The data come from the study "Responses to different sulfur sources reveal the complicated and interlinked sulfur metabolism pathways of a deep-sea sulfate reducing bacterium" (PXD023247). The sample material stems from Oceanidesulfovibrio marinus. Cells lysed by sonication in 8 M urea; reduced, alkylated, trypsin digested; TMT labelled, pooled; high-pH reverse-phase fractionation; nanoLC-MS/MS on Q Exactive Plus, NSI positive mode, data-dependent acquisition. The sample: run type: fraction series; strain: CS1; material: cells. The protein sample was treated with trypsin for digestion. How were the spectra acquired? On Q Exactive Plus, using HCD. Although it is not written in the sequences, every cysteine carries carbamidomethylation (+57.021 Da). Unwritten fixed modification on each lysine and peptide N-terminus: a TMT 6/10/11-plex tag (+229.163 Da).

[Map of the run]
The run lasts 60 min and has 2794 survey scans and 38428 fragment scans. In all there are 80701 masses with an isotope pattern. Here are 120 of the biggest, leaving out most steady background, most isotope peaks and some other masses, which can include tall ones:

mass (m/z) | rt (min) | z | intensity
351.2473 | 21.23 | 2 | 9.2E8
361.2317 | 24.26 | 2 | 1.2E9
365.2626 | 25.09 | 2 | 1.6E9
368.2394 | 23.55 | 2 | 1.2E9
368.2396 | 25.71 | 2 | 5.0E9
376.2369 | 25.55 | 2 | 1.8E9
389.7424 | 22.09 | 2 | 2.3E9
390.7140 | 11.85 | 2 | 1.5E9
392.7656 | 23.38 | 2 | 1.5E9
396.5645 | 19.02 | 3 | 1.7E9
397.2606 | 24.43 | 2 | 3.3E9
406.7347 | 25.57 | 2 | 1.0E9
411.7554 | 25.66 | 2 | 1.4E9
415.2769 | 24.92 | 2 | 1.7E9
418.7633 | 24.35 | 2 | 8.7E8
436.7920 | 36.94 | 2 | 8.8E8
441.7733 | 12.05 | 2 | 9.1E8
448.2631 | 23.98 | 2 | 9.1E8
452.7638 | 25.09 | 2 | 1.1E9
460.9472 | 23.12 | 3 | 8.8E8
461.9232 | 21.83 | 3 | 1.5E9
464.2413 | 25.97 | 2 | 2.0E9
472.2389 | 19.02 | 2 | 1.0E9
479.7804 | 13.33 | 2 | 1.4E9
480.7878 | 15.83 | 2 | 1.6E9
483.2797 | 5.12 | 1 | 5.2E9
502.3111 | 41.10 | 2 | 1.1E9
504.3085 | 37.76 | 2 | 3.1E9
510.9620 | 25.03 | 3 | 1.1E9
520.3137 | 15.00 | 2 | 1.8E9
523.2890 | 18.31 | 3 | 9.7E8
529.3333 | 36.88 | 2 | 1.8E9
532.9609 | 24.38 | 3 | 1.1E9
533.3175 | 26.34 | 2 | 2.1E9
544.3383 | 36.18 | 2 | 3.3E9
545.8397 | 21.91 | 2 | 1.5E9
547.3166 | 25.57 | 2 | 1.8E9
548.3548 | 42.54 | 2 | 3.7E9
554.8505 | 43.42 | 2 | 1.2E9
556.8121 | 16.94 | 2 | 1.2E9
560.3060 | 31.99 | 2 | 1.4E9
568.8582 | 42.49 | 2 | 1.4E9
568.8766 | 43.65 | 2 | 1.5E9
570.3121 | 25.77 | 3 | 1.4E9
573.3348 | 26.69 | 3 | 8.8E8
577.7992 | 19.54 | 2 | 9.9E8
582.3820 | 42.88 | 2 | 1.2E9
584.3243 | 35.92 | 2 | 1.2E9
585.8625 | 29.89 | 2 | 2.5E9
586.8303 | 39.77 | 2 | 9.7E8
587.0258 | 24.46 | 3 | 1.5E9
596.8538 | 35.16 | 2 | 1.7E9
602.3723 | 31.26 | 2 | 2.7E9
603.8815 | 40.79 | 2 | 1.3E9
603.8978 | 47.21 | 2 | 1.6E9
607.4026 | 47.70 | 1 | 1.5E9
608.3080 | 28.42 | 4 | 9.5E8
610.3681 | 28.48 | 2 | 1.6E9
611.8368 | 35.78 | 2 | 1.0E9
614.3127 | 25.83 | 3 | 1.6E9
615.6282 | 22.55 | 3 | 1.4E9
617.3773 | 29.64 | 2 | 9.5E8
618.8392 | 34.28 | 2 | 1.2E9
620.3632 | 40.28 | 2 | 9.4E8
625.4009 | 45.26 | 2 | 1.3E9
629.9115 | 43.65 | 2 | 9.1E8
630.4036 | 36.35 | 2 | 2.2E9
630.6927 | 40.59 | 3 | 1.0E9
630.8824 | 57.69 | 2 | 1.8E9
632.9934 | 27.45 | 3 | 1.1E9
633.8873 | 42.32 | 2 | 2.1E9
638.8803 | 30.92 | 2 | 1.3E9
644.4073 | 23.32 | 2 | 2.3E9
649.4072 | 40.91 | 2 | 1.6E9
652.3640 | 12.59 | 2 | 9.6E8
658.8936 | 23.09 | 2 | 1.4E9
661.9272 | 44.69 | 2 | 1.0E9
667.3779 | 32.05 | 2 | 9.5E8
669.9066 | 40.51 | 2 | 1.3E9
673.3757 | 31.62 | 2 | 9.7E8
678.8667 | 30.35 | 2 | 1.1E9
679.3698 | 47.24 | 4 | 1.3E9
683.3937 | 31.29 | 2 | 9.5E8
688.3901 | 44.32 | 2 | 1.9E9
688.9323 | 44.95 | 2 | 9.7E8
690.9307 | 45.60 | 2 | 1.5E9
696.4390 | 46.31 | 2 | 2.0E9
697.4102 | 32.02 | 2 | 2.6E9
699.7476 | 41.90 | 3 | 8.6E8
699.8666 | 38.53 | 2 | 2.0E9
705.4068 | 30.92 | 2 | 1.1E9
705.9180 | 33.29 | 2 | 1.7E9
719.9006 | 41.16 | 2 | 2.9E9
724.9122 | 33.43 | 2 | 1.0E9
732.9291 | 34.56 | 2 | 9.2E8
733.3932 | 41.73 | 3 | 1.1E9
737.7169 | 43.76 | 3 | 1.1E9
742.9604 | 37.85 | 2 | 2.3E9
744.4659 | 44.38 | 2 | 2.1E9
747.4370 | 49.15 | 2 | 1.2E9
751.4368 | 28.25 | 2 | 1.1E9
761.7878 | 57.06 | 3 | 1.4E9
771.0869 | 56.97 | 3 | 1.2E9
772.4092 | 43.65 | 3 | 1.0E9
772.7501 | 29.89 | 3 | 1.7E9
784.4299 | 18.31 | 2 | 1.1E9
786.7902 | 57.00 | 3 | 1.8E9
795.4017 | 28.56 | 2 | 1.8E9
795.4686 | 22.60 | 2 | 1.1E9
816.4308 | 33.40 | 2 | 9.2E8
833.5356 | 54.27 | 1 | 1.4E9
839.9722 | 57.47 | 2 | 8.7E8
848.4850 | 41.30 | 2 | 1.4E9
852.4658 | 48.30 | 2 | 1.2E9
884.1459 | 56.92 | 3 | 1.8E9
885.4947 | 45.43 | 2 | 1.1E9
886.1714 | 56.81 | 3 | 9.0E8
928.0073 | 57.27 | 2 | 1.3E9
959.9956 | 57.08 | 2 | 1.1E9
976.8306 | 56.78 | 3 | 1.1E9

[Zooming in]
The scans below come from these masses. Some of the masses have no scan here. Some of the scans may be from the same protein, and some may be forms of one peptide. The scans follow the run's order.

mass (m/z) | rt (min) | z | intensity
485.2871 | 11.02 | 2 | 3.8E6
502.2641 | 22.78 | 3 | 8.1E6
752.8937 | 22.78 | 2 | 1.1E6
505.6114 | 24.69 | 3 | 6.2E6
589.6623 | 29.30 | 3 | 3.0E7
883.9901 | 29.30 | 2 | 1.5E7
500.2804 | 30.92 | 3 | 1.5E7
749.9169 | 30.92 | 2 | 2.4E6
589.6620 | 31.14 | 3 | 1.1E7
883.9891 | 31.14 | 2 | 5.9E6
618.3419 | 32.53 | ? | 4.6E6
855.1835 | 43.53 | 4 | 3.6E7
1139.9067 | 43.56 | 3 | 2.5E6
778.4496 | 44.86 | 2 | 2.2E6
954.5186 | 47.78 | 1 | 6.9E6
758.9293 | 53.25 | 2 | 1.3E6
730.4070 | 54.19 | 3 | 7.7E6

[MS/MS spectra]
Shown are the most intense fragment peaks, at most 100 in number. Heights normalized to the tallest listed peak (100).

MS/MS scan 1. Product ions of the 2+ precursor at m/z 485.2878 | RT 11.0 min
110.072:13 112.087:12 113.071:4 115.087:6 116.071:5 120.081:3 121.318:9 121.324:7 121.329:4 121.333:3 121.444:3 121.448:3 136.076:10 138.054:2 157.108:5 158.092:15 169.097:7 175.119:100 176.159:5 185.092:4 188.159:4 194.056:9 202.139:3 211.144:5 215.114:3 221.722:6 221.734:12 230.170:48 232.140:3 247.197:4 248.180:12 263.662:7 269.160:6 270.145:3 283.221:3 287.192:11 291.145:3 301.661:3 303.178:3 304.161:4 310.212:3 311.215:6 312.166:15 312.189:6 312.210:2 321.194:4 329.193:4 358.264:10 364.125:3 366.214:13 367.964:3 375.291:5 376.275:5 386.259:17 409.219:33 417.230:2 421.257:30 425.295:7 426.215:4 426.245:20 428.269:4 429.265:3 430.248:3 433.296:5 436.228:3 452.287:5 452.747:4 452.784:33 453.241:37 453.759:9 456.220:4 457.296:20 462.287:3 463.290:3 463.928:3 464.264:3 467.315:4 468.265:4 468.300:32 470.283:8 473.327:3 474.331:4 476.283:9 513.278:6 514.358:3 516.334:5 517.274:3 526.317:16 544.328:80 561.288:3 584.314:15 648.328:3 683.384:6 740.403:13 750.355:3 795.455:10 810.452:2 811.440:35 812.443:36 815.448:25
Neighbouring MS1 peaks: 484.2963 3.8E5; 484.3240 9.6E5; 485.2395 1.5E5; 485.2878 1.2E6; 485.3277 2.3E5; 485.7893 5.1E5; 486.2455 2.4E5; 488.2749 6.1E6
Call: GVASPPGR, 0.99
Source protein: Glycosyltransferase (E8L03_19410, A0ABX6NL65)
Identified fragments: 112.087: imm. R-NH3, 157.108: y1-H2O, 158.092: y1-NH3, 175.119: y1, 215.114: y2-NH3, 230.170: whole tag, 232.140: y2, 287.192: b1, 312.166: y3-NH3, 329.193: y3, 358.264: a2, 386.259: b2, 409.219: y4-NH3, 426.245: y4, 457.296: b3, 476.283: p-H2O 2+, 513.278: y5, 516.334: a4, 526.317: b4-H2O, 544.328: b4, 584.314: y6, 683.384: y7, 795.455: b7

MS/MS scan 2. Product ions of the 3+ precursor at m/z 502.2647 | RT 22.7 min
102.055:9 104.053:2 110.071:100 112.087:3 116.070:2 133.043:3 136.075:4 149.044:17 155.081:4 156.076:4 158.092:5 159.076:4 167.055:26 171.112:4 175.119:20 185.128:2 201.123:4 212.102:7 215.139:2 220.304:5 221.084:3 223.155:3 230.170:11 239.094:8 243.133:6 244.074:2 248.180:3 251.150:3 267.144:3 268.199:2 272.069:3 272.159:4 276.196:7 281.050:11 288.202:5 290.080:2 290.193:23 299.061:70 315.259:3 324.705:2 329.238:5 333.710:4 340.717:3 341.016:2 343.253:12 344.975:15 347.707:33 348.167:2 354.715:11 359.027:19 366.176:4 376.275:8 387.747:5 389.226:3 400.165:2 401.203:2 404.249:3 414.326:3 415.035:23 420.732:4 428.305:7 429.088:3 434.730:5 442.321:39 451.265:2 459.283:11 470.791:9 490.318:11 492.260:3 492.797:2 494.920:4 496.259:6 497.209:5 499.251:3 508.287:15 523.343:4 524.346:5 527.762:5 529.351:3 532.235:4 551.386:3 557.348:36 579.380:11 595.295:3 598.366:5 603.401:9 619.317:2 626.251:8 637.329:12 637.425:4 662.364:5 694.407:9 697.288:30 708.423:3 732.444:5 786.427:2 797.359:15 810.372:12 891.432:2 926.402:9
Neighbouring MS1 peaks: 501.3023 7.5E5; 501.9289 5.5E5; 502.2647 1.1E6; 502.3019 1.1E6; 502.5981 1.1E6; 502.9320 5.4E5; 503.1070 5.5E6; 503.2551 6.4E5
Call: LVHECEGYLR, 0.99
Source protein: Uncharacterized protein (DQK91_04265, A0A6P1ZNH6)
Identified fragments: 102.055: imm. E, 110.071: imm. H, 112.087: imm. R-NH3, 133.043: imm. C(cam), 136.075: imm. Y, 158.092: y1-NH3, 175.119: y1, 230.170: whole tag, 288.202: y2, 290.193: b3 2+, 315.259: a1, 343.253: b1, 348.167: internal-VHE-H2O, 354.715: b4 2+, 366.176: internal-VHE, 414.326: a2, 434.730: b5 2+, 442.321: b2, 451.265: y3, 496.259: p-H2O 3+, 499.251: b6 2+, 508.287: y4, 527.762: b7 2+, 532.235: y8 2+, 551.386: a3, 579.380: b3, 619.317: y5-H2O, 637.329: y5, 708.423: b4, 797.359: y6, 926.402: y7

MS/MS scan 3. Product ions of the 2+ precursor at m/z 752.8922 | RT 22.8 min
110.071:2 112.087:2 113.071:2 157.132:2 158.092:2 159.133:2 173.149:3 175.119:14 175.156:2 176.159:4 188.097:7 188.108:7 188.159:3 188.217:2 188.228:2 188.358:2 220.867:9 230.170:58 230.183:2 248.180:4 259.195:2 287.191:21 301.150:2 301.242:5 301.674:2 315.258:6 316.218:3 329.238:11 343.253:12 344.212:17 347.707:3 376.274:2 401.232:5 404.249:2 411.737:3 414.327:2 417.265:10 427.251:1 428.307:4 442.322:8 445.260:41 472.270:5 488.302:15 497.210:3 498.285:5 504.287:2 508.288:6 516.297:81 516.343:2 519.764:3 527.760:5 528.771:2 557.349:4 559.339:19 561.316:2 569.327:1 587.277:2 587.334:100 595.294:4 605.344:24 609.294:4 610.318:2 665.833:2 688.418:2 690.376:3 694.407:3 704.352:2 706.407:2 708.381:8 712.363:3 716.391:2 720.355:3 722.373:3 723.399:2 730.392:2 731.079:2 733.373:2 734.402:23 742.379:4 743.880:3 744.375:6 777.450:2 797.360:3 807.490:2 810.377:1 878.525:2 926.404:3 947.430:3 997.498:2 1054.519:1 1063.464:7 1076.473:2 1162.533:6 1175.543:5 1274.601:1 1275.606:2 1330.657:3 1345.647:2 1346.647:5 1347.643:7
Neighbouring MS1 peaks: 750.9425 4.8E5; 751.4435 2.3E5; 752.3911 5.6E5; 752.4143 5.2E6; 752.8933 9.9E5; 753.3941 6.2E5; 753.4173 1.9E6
The same neutral mass as scan 2, at another charge and at about the same time. Shared peaks include that scan's b1, b2, b7 2+, y1, y4, y6 and y7.
Call: LVHECEGYLR, 0.90
Source protein: Uncharacterized protein (DQK91_04265, A0A6P1ZNH6)
Identified fragments: 110.071: imm. H, 112.087: imm. R-NH3, 158.092: y1-NH3, 175.119: y1, 230.170: whole tag, 315.258: a1, 343.253: b1, 414.327: a2, 442.322: b2, 508.288: y4, 527.760: b7 2+, 609.294: b8 2+, 665.833: b9 2+, 743.880: p-H2O 2+, 744.375: p-NH3 2+, 797.360: y6, 926.404: y7, 997.498: b6, 1054.519: b7, 1063.464: y8, 1162.533: y9, 1330.657: b9

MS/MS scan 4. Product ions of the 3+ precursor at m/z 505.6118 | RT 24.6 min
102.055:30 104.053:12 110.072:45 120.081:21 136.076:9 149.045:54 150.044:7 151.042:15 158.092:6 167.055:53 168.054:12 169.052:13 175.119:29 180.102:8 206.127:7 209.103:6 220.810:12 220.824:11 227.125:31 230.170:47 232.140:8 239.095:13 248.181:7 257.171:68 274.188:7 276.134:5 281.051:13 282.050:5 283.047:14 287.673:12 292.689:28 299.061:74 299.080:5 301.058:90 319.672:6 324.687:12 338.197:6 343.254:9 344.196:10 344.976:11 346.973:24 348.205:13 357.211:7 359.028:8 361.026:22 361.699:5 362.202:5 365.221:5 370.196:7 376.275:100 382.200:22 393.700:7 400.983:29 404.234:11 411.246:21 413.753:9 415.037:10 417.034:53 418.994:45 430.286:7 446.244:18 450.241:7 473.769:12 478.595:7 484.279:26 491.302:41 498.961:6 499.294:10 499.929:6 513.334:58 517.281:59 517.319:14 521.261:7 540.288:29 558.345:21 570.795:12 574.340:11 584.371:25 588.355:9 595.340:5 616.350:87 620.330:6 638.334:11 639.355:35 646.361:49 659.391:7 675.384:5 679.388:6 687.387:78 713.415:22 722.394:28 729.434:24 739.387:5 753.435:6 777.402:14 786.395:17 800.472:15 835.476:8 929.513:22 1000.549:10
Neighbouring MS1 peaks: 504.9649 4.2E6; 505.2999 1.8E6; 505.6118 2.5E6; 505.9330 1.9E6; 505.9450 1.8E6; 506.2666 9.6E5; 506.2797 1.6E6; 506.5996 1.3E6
Call: TDAVIM[Oxidation]VEHVR, 0.99
Source protein: Molybdopterin molybdenumtransferase (E8L03_13745, A0ABX6NH19)
Identified fragments: 102.055: imm. E, 104.053: imm. M, 110.072: imm. H, 158.092: y1-NH3, 175.119: y1, 206.127: y3 2+, 230.170: whole tag, 274.188: y2, 361.699: y6-CH4SO 2+, 393.700: y6 2+, 411.246: y3, 446.244: b2, 450.241: y7 2+, 484.279: p-CH4SO 3+, 517.281: b3, 540.288: y4, 588.355: a4, 616.350: b4, 639.355: y5, 722.394: y6-CH4SO, 729.434: b5, 786.395: y6, 835.476: y7-CH4SO
Probably mixed in: LSQEIEAHK (3+), giving 376.275: y1, 430.286: b2, 513.334: y2, 558.345: b3, 584.371: y3, 687.387: b4, 713.415: y4, 800.472: b5, 929.513: b6, 1000.549: b7

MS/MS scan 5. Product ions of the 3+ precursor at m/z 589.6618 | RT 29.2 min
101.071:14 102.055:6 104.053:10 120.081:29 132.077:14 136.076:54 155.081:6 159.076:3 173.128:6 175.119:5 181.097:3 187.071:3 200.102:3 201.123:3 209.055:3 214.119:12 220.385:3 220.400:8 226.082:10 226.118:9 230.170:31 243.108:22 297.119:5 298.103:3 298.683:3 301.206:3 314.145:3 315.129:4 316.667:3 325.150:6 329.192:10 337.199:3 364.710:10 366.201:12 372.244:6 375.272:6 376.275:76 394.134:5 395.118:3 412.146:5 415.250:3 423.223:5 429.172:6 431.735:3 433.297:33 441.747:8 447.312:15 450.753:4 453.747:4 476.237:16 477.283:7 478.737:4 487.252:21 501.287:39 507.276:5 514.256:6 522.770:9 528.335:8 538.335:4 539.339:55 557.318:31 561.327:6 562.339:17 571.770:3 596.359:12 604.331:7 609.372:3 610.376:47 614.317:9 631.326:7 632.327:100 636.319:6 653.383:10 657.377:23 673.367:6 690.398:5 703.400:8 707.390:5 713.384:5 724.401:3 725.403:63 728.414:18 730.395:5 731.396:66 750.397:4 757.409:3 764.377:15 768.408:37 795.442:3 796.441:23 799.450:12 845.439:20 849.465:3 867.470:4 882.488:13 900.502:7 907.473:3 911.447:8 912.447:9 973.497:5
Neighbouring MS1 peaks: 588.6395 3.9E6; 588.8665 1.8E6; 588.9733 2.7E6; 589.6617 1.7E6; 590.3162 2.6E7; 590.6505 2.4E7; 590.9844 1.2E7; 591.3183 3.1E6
Call: ANIEAATVN[Deamidated]GYGK, 0.90
Source protein: Molybdopterin molybdenumtransferase (E8L03_13745, A0ABX6NH19)
Identified fragments: 102.055: imm. E, 136.076: imm. Y, 230.170: whole tag, 298.683: y3 2+, 301.206: b1, 376.275: y1, 415.250: b2, 433.297: y2, 528.335: b3, 596.359: y3, 653.383: y4, 657.377: b4, 728.414: b5, 768.408: y5, 799.450: b6, 867.470: y6, 882.488: b7-H2O, 900.502: b7

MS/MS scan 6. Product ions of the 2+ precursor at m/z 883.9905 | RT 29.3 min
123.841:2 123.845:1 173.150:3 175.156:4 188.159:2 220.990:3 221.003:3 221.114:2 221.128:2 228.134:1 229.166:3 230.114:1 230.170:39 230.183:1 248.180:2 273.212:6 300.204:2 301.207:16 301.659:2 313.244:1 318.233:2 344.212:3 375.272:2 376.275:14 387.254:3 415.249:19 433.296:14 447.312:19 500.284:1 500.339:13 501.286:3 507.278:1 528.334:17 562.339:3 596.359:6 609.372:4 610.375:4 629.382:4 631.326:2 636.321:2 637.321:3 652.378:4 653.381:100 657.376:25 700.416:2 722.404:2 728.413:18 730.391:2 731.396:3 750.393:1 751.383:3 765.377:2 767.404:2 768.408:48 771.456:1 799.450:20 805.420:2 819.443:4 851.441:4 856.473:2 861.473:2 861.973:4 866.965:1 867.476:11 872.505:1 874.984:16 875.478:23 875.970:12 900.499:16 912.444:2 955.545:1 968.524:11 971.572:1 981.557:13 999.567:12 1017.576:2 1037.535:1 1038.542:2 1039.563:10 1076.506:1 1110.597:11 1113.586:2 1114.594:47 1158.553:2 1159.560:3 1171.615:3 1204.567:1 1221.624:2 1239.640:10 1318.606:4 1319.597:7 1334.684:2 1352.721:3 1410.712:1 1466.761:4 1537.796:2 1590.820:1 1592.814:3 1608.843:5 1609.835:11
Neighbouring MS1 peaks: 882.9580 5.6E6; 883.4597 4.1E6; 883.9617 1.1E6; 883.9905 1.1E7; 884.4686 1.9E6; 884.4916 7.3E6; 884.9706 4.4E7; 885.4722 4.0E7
The same neutral mass as scan 5, at another charge and at about the same time. The peaks in common include scan 5's b6, b7, y1, y2, y3, y4, y5 and y6.
Call: ANIEAATVN[Deamidated]GYGK, 0.99
Source protein: Molybdopterin molybdenumtransferase (E8L03_13745, A0ABX6NH19)
Identified fragments: 228.134: internal-NI, 230.170: whole tag, 273.212: a1, 301.207: b1, 376.275: y1, 387.254: a2, 415.249: b2, 433.296: y2, 500.339: a3, 528.334: b3, 596.359: y3, 629.382: a4, 653.381: y4, 657.376: b4, 700.416: a5, 728.413: b5, 751.383: y5-NH3, 768.408: y5, 771.456: a6, 799.450: b6, 867.476: y6, 872.505: a7, 874.984: p-H2O 2+, 875.478: p-NH3 2+, 900.499: b7, 968.524: y7, 971.572: a8, 981.557: b8-H2O, 999.567: b8, 1039.563: y8, 1110.597: y9, 1114.594: b9, 1171.615: b10, 1221.624: y10-H2O, 1239.640: y10, 1334.684: b11, 1352.721: y11, 1466.761: y12

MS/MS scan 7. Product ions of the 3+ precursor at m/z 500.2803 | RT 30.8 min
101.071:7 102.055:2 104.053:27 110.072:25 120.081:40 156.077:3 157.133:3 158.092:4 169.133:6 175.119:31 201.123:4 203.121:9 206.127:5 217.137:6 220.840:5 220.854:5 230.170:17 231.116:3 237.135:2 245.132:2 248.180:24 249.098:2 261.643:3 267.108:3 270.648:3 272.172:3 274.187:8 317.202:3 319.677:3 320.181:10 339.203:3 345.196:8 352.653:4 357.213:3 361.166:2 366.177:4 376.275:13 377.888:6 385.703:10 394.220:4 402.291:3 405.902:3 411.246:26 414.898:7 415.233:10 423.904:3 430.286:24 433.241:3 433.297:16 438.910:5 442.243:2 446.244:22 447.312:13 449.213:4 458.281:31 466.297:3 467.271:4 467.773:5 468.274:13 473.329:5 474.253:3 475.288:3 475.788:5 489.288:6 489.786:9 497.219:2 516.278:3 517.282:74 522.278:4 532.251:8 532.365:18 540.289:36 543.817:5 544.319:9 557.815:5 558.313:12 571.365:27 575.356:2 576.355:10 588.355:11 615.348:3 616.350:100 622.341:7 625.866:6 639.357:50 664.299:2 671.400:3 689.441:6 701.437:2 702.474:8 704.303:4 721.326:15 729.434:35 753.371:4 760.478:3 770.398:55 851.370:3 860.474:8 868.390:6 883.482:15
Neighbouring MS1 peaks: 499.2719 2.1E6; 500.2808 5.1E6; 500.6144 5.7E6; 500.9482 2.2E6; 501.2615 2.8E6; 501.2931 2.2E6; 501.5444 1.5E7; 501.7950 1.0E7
Against scan 4, this peptide measures about 15.99 Da lighter. The peaks in common include scan 4's b4, b5, y1, y2, y3, y3 2+, y4 and y5. Moved by the same mass, divided by the ion's charge: that scan's y6 to 770.398, y6 2+ to 385.703, y7 2+ to 442.243.
Call: TDAVIMVEHVR, 0.99
Source protein: Molybdopterin molybdenumtransferase (E8L03_13745, A0ABX6NH19)
Identified fragments: 102.055: imm. E, 104.053: imm. M, 110.072: imm. H, 158.092: y1-NH3, 175.119: y1, 203.121: internal-MV-CO, 206.127: y3 2+, 217.137: internal-IM-CO, 230.170: whole tag, 231.116: internal-MV, 237.135: internal-HV, 245.132: internal-IM, 249.098: internal-EH-H2O, 261.643: y4-H2O 2+, 267.108: internal-EH, 270.648: y4 2+, 274.187: y2, 320.181: y5 2+, 366.177: internal-VEH, 385.703: y6 2+, 394.220: y3-NH3, 411.246: y3, 433.241: y7-H2O 2+, 442.243: y7 2+, 446.244: b2, 489.288: a3, 497.219: internal-MVEH, 517.282: b3, 522.278: y4-H2O, 540.289: y4, 588.355: a4, 616.350: b4, 639.357: y5, 701.437: a5, 729.434: b5, 753.371: y6-NH3, 770.398: y6, 860.474: b6, 883.482: y7

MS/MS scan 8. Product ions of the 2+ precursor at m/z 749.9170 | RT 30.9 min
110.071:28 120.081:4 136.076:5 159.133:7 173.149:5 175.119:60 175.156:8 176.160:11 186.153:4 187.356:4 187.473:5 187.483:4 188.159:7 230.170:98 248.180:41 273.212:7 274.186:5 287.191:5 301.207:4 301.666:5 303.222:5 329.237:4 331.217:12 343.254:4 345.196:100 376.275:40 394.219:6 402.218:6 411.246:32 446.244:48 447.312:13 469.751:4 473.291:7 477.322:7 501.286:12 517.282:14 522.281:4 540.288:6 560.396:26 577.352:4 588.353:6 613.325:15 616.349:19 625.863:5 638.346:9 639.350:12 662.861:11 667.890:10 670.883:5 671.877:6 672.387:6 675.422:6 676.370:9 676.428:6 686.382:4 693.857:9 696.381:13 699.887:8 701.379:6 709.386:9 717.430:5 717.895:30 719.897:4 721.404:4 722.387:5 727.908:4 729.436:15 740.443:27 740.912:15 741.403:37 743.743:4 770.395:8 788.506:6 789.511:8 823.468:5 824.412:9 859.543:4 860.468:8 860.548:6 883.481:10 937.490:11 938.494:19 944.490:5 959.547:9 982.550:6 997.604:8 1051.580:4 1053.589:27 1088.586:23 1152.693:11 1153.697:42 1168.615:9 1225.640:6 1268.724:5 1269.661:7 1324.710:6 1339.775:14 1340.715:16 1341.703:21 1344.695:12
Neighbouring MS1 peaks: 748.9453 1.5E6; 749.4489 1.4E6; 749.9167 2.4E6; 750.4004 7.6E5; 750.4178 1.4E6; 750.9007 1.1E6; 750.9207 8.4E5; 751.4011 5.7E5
Same neutral mass as scan 7, at another charge and at about the same time. The peaks in common include scan 7's b6, y1, y2, y3, y4, y5, y6 and y7.
Call: TDAVIMVEHVR, 0.99
Source protein: Molybdopterin molybdenumtransferase (E8L03_13745, A0ABX6NH19)
Identified fragments: 110.071: imm. H, 175.119: y1, 230.170: whole tag, 274.186: y2, 303.222: a1, 331.217: b1, 394.219: y3-NH3, 411.246: y3, 446.244: b2, 517.282: b3, 522.281: y4-H2O, 540.288: y4, 588.353: a4, 613.325: b9 2+, 616.349: b4, 639.350: y5, 662.861: b10 2+, 729.436: b5, 740.912: p-H2O 2+, 741.403: p-NH3 2+, 770.395: y6, 860.468: b6, 883.481: y7, 959.547: b7, 982.550: y8, 1053.589: y9, 1088.586: b8, 1168.615: y10, 1225.640: b9, 1324.710: b10

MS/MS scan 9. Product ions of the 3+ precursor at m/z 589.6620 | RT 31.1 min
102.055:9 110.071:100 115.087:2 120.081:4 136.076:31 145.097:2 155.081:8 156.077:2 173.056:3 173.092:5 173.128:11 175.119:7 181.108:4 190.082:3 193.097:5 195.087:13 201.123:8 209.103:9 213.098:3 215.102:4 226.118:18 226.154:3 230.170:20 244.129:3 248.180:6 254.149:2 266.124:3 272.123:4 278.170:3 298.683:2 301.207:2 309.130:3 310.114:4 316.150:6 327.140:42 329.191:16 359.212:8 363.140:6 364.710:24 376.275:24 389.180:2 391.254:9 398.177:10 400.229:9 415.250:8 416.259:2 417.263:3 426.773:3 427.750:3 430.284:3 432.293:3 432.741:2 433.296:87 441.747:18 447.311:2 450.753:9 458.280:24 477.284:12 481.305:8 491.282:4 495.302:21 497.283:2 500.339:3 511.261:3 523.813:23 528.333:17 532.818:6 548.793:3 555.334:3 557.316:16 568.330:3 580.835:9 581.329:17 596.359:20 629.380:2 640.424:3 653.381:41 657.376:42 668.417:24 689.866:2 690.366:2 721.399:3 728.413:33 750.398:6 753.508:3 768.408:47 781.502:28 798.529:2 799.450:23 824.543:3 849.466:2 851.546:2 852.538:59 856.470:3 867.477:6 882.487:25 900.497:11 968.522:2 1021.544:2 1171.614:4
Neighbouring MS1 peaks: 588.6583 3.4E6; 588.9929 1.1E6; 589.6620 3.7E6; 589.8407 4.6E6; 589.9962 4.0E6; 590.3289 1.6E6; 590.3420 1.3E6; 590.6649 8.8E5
The same precursor as scan 5, but 2 min later. The peaks in common include scan 5's b7, y1, y2, y3, y3 2+, y4, y5 and y6.
Call: ANIEAATVN[Deamidated]GYGK, 0.99
Source protein: Molybdopterin molybdenumtransferase (E8L03_13745, A0ABX6NH19)
Identified fragments: 102.055: imm. E, 136.076: imm. Y, 226.118: internal-AAT-H2O, 230.170: whole tag, 244.129: internal-AAT, 272.123: internal-EAA, 298.683: y3 2+, 301.207: b1, 316.150: internal-TVN[Deamidated], 376.275: y1, 415.250: b2, 433.296: y2, 500.339: a3, 528.333: b3, 596.359: y3, 629.380: a4, 653.381: y4, 657.376: b4, 728.413: b5, 768.408: y5, 799.450: b6, 867.477: y6, 882.487: b7-H2O, 900.497: b7, 968.522: y7, 1021.544: y8-H2O, 1171.614: b10

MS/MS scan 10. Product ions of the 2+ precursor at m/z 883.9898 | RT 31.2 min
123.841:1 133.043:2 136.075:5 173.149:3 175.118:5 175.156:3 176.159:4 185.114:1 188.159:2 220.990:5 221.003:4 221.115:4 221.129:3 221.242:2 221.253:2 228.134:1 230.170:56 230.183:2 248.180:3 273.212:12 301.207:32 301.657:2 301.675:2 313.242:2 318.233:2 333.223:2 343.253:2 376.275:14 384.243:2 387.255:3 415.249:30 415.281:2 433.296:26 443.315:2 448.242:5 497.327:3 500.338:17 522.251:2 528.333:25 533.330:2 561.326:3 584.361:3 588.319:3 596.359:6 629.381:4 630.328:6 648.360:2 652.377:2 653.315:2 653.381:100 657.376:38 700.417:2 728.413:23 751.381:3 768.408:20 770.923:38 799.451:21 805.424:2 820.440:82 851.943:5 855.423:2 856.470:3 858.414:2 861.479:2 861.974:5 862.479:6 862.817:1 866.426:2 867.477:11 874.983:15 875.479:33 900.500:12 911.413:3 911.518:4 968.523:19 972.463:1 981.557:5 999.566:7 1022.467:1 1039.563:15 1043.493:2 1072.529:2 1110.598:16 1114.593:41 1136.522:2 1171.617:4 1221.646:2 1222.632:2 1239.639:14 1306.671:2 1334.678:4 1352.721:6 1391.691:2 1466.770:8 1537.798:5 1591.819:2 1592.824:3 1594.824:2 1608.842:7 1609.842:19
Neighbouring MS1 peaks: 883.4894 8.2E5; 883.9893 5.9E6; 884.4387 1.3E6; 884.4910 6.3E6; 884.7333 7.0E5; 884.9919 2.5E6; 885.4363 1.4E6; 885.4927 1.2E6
The same neutral mass as scan 9, at another charge and at about the same time. The peaks in common include scan 9's b10, y1, y2, y3, y4, y5, y6 and y7.
Call: ANIEAATVN[Deamidated]GYGK, 0.99
Source protein: Molybdopterin molybdenumtransferase (E8L03_13745, A0ABX6NH19)
Identified fragments: 136.075: imm. Y, 228.134: internal-NI, 230.170: whole tag, 273.212: a1, 301.207: b1, 376.275: y1, 387.255: a2, 415.249: b2, 433.296: y2, 500.338: a3, 528.333: b3, 596.359: y3, 629.381: a4, 653.381: y4, 657.376: b4, 700.417: a5, 728.413: b5, 751.381: y5-NH3, 768.408: y5, 799.451: b6, 867.477: y6, 874.983: p-H2O 2+, 875.479: p-NH3 2+, 900.500: b7, 968.523: y7, 981.557: b8-H2O, 999.566: b8, 1039.563: y8, 1110.598: y9, 1114.593: b9, 1171.617: b10, 1239.639: y10, 1334.678: b11, 1352.721: y11, 1391.691: b12, 1466.770: y12

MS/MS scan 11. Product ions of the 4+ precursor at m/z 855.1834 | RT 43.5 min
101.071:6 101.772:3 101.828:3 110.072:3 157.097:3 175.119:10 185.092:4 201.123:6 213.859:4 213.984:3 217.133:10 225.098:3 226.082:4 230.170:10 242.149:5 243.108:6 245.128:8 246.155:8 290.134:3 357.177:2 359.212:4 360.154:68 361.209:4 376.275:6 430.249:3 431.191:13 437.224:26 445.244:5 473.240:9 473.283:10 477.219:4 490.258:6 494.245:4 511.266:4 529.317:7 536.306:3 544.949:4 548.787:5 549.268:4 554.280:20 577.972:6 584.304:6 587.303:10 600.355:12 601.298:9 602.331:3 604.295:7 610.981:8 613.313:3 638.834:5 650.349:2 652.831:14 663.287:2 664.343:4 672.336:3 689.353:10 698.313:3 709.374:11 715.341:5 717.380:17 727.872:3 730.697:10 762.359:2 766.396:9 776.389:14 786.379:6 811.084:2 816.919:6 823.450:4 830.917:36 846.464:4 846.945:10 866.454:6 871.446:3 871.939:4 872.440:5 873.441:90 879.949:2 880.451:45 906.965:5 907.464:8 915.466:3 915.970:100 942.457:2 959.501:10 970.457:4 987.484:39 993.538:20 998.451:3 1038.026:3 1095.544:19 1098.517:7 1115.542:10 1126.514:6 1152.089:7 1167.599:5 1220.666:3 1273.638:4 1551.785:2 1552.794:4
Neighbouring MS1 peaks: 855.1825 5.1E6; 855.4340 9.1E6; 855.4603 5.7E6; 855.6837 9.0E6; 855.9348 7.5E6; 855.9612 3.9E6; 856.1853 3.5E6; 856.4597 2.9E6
Call: EAVAPFDHAHLNEVAPFDLQNPSSENLAR, 0.99
Source protein: 6-carboxy-5,6,7,8-tetrahydropterin synthase (queD, A0ABX6NE14)
Identified fragments: 101.071: imm. Q, 110.072: imm. H, 157.097: internal-PS-CO, 175.119: y1, 185.092: internal-PS, 217.133: internal-PF-CO, 230.170: whole tag, 242.149: internal-LQ, 243.108: internal-QN, 245.128: internal-PF, 246.155: y2, 357.177: internal-LNE, 359.212: b1, 360.154: internal-PFD, 430.249: b2, 431.191: internal-APFD, 437.224: y8 2+, 473.240: internal-PFDL, 473.283: y4, 494.245: y9 2+, 511.266: b12 3+, 529.317: b3, 548.787: b8 2+, 549.268: y10-H2O 2+, 554.280: b13 3+, 584.304: b9 2+, 587.303: b14 3+, 600.355: b4, 601.298: internal-PFDLQ, 602.331: y5, 610.981: b15 3+, 652.831: b10 2+, 672.336: y12 2+, 689.353: y6, 709.374: b11 2+, 715.341: internal-PFDLQN, 730.697: b18 3+, 766.396: b12 2+, 776.389: y7, 811.084: b20 3+, 830.917: b13 2+, 871.446: b14-H2O 2+, 871.939: b14-NH3 2+, 872.440: b14-NH3 2+ isotope, 873.441: y8, 880.451: b14 2+, 906.965: b15-H2O 2+, 907.464: b15-NH3 2+, 915.970: b15 2+, 959.501: b7, 970.457: y9-NH3, 987.484: y9, 1038.026: b17 2+, 1095.544: b18 2+, 1098.517: y10-NH3, 1115.542: y10, 1152.089: b19 2+, 1167.599: b9
Probably mixed in: MENIPVFNCK (2+), giving 376.275: y1, 536.306: y2, 604.295: b3, 650.349: y3, 717.380: b4, 993.538: y6, 1220.666: y8

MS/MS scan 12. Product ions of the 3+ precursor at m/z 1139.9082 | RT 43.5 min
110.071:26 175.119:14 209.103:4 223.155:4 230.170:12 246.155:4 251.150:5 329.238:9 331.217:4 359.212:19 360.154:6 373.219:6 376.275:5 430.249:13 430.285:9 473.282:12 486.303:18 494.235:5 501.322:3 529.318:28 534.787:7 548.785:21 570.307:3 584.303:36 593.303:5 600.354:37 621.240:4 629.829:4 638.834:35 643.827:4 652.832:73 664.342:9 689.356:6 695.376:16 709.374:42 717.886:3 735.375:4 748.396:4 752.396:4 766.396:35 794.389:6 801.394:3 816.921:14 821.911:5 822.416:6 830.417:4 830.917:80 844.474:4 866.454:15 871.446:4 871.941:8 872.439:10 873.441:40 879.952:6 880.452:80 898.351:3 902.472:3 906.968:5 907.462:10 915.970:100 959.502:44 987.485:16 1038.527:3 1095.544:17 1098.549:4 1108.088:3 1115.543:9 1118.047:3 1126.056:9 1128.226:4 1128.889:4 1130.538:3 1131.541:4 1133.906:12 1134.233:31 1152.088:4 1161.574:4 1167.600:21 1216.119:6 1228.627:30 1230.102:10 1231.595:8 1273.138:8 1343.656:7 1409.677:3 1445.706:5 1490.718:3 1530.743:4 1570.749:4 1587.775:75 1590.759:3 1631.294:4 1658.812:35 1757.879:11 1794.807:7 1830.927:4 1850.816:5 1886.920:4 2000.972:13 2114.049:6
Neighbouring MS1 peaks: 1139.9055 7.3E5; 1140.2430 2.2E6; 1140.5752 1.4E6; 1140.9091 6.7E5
Same neutral mass as scan 11, at another charge and at about the same time. Shared peaks include that scan's b19 2+, y1, y2, y4, y6, y8, y9 and y10.
Call: EAVAPFDHAHLNEVAPFDLQNPSSENLAR, 0.99
Source protein: 6-carboxy-5,6,7,8-tetrahydropterin synthase (queD, A0ABX6NE14)
Identified fragments: 110.071: imm. H, 175.119: y1, 209.103: internal-HA, 223.155: internal-HL-CO, 230.170: whole tag, 246.155: y2, 251.150: internal-HL, 331.217: a1, 359.212: b1, 360.154: internal-PFD, 430.249: b2, 473.282: y4, 494.235: internal-HLNE, 501.322: a3, 529.318: b3, 548.785: b8 2+, 584.303: b9 2+, 600.354: b4, 643.827: b10-H2O 2+, 652.832: b10 2+, 689.356: y6, 709.374: b11 2+, 766.396: b12 2+, 794.389: y14 2+, 821.911: b13-H2O 2+, 822.416: b13-H2O 2+ isotope, 830.917: b13 2+, 844.474: b6, 871.446: b14-H2O 2+, 871.941: b14-NH3 2+, 872.439: b14-NH3 2+ isotope, 873.441: y8, 880.452: b14 2+, 906.968: b15-H2O 2+, 907.462: b15-NH3 2+, 915.970: b15 2+, 959.502: b7, 987.485: y9, 1095.544: b18 2+, 1115.543: y10, 1126.056: y20 2+, 1133.906: p-H2O 3+, 1134.233: p-NH3 3+, 1152.088: b19 2+, 1161.574: y21 2+, 1167.600: b9, 1216.119: b20 2+, 1228.627: y11, 1230.102: y22 2+, 1273.138: b21 2+, 1343.656: y12, 1409.677: y25 2+, 1490.718: y13, 1570.749: y14-NH3, 1587.775: y14, 1658.812: y15, 1757.879: y16, 1830.927: b15, 1886.920: y17, 2000.972: y18, 2114.049: y19
Probably mixed in: VTPYSGYEQYDFDIPTR (2+), giving 373.219: y3, 430.285: b2, 486.303: y4, 748.396: y6, 1794.807: b13, 1850.816: y15

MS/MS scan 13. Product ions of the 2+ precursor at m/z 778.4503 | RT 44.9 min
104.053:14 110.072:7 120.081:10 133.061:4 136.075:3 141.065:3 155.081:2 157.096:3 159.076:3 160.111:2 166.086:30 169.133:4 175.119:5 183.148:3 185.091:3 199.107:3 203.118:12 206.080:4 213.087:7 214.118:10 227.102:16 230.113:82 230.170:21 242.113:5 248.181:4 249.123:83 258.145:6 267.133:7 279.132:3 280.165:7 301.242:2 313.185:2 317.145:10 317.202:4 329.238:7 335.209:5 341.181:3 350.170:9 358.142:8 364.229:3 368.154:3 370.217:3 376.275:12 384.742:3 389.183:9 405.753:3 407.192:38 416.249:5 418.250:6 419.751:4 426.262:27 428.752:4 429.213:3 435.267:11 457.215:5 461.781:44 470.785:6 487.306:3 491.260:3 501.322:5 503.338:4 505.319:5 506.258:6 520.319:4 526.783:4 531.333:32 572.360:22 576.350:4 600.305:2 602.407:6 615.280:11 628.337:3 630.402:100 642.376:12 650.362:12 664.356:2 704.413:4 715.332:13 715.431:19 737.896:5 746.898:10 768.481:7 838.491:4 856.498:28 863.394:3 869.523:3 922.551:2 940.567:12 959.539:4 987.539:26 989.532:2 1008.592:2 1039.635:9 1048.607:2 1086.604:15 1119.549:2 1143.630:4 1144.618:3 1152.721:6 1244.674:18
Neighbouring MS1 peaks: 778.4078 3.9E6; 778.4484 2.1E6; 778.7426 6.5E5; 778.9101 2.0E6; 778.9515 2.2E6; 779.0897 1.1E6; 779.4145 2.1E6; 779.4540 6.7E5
Call: VTAAPVTAVLSSPN, 0.99
Source protein: Molybdopterin molybdenumtransferase (E8L03_13745, A0ABX6NH19)
Identified fragments: 133.061: y1, 213.087: y2-NH3, 230.113: y2, 230.170: whole tag, 301.242: a1, 317.145: y3, 329.238: b1, 501.322: b3, 572.360: b4, 768.481: b6, 869.523: b7, 922.551: b8-H2O, 940.567: b8, 1039.635: b9, 1152.721: b10

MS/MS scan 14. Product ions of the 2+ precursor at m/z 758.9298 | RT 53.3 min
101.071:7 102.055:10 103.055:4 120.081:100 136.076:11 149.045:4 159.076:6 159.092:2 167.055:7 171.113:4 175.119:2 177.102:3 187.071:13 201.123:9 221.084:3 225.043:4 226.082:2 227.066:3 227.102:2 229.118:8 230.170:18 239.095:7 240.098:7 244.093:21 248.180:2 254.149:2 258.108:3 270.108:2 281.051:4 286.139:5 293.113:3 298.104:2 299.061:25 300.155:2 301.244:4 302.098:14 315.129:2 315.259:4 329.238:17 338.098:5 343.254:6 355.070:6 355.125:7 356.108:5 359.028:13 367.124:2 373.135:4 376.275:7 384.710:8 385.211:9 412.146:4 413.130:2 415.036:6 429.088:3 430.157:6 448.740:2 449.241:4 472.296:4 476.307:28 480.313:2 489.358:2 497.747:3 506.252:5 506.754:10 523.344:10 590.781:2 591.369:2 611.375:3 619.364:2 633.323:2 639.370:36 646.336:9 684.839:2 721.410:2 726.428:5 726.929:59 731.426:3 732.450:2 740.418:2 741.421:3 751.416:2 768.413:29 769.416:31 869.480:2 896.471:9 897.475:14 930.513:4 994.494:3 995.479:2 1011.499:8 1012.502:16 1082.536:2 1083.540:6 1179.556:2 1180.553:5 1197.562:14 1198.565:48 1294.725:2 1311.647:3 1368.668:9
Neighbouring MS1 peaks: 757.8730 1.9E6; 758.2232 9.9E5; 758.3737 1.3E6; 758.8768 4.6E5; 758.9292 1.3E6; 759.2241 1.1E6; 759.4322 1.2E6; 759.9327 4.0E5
Call: IEFLM[Oxidation]DFK, 0.99
Source protein: 6-carboxy-5,6,7,8-tetrahydropterin synthase (queD, A0ABX6NE14)
Identified fragments: 102.055: imm. E, 120.081: imm. F, 230.170: whole tag, 315.259: a1, 343.254: b1, 376.275: y1, 472.296: b2, 523.344: y2, 591.369: a3, 619.364: b3, 721.410: y4-CH4SO, 726.929: p-CH4SO 2+, 732.450: b4, 930.513: b6-CH4SO

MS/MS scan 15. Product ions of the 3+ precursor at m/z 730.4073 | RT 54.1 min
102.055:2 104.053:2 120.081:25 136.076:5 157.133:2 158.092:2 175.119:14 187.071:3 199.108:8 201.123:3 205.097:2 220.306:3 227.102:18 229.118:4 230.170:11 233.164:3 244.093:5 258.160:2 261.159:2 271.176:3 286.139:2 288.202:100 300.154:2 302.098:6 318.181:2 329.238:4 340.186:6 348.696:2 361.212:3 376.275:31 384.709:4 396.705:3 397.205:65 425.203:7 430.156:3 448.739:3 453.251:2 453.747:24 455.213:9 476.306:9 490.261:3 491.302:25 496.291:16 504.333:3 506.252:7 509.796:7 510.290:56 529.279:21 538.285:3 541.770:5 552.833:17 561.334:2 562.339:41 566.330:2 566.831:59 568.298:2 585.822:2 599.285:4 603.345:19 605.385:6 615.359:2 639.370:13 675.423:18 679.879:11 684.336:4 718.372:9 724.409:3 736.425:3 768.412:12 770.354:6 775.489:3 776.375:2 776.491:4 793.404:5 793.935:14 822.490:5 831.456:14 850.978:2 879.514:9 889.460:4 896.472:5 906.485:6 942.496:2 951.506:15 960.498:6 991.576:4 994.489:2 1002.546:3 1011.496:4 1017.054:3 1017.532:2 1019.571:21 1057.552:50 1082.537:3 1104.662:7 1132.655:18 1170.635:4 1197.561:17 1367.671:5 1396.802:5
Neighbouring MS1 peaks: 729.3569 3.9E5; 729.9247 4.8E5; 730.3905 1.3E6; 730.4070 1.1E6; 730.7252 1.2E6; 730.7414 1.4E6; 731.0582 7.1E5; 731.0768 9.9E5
Call: ERYDLIIPELDLSDLR, 0.98
Source protein: Molybdopterin molybdenumtransferase (E8L03_13745, A0ABX6NH19)
Identified fragments: 102.055: imm. E, 136.076: imm. Y, 158.092: y1-NH3, 175.119: y1, 199.108: internal-PE-CO, 201.123: internal-LS, 227.102: internal-PE, 229.118: internal-DL, 230.170: whole tag, 258.160: b2 2+, 271.176: y2-NH3, 288.202: y2, 340.186: internal-IPE, 397.205: b4 2+, 453.747: b5 2+, 455.213: internal-PELD, 490.261: y4, 510.290: b6 2+, 529.279: y9 2+, 566.831: b7 2+, 568.298: internal-PELDL, 585.822: y10 2+, 603.345: y5, 615.359: b8 2+, 679.879: b9 2+, 718.372: y6, 736.425: b10 2+, 776.375: b4-NH3, 793.404: b4, 793.935: b11 2+, 831.456: y7, 889.460: b5-NH3, 906.485: b5, 942.496: y8-H2O, 951.506: b14 2+, 960.498: y8, 991.576: a6, 1002.546: b6-NH3, 1019.571: b6, 1057.552: y9, 1104.662: a7, 1132.655: b7, 1170.635: y10, 1396.802: y12
Probably mixed in: VFYEQDADLGFLADK (3+), giving 376.275: y1, 476.306: b2, 491.302: y2, 562.339: y3, 639.370: b3, 675.423: y4, 768.412: b4, 822.490: y5, 879.514: y6, 896.472: b5, 1011.496: b6, 1082.537: b7, 1197.561: b8, 1367.671: b10

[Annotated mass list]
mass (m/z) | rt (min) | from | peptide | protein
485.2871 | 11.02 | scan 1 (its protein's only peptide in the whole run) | GVASPPGR | Glycosyltransferase (A0ABX6NL65) (rests on one peptide)
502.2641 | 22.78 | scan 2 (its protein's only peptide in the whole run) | LVHECEGYLR | Uncharacterized protein (A0A6P1ZNH6) (rests on one peptide)
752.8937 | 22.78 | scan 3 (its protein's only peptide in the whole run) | LVHECEGYLR | Uncharacterized protein (A0A6P1ZNH6) (rests on one peptide)
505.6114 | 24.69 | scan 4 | TDAVIM[Oxidation]VEHVR | Molybdopterin molybdenumtransferase (A0ABX6NH19)
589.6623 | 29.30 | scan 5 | ANIEAATVN[Deamidated]GYGK | Molybdopterin molybdenumtransferase (A0ABX6NH19)
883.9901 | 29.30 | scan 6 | ANIEAATVN[Deamidated]GYGK | Molybdopterin molybdenumtransferase (A0ABX6NH19)
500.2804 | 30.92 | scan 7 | TDAVIMVEHVR | Molybdopterin molybdenumtransferase (A0ABX6NH19)
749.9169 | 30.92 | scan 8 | TDAVIMVEHVR | Molybdopterin molybdenumtransferase (A0ABX6NH19)
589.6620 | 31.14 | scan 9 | ANIEAATVN[Deamidated]GYGK | Molybdopterin molybdenumtransferase (A0ABX6NH19)
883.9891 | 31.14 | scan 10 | ANIEAATVN[Deamidated]GYGK | Molybdopterin molybdenumtransferase (A0ABX6NH19)
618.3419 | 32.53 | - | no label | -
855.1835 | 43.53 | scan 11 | EAVAPFDHAHLNEVAPFDLQNPSSENLAR | queD
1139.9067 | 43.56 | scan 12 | EAVAPFDHAHLNEVAPFDLQNPSSENLAR | queD
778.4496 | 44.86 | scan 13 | VTAAPVTAVLSSPN | Molybdopterin molybdenumtransferase (A0ABX6NH19)
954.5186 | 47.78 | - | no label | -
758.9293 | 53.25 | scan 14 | IEFLM[Oxidation]DFK | queD
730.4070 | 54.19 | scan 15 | ERYDLIIPELDLSDLR | Molybdopterin molybdenumtransferase (A0ABX6NH19)

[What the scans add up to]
- Scans 4, 5, 6, 7, 8, 9, 10, 13 and 15: 4 peptides of Molybdopterin molybdenumtransferase (E8L03_13745, A0ABX6NH19). These scans cover residues 47-60, 109-119, 551-563 and 603-618 of its 659 residues.
- Scans 11, 12 and 14: 2 peptides of 6-carboxy-5,6,7,8-tetrahydropterin synthase (queD, A0ABX6NE14). These scans cover residues 50-57 and 65-93 of its 127 residues.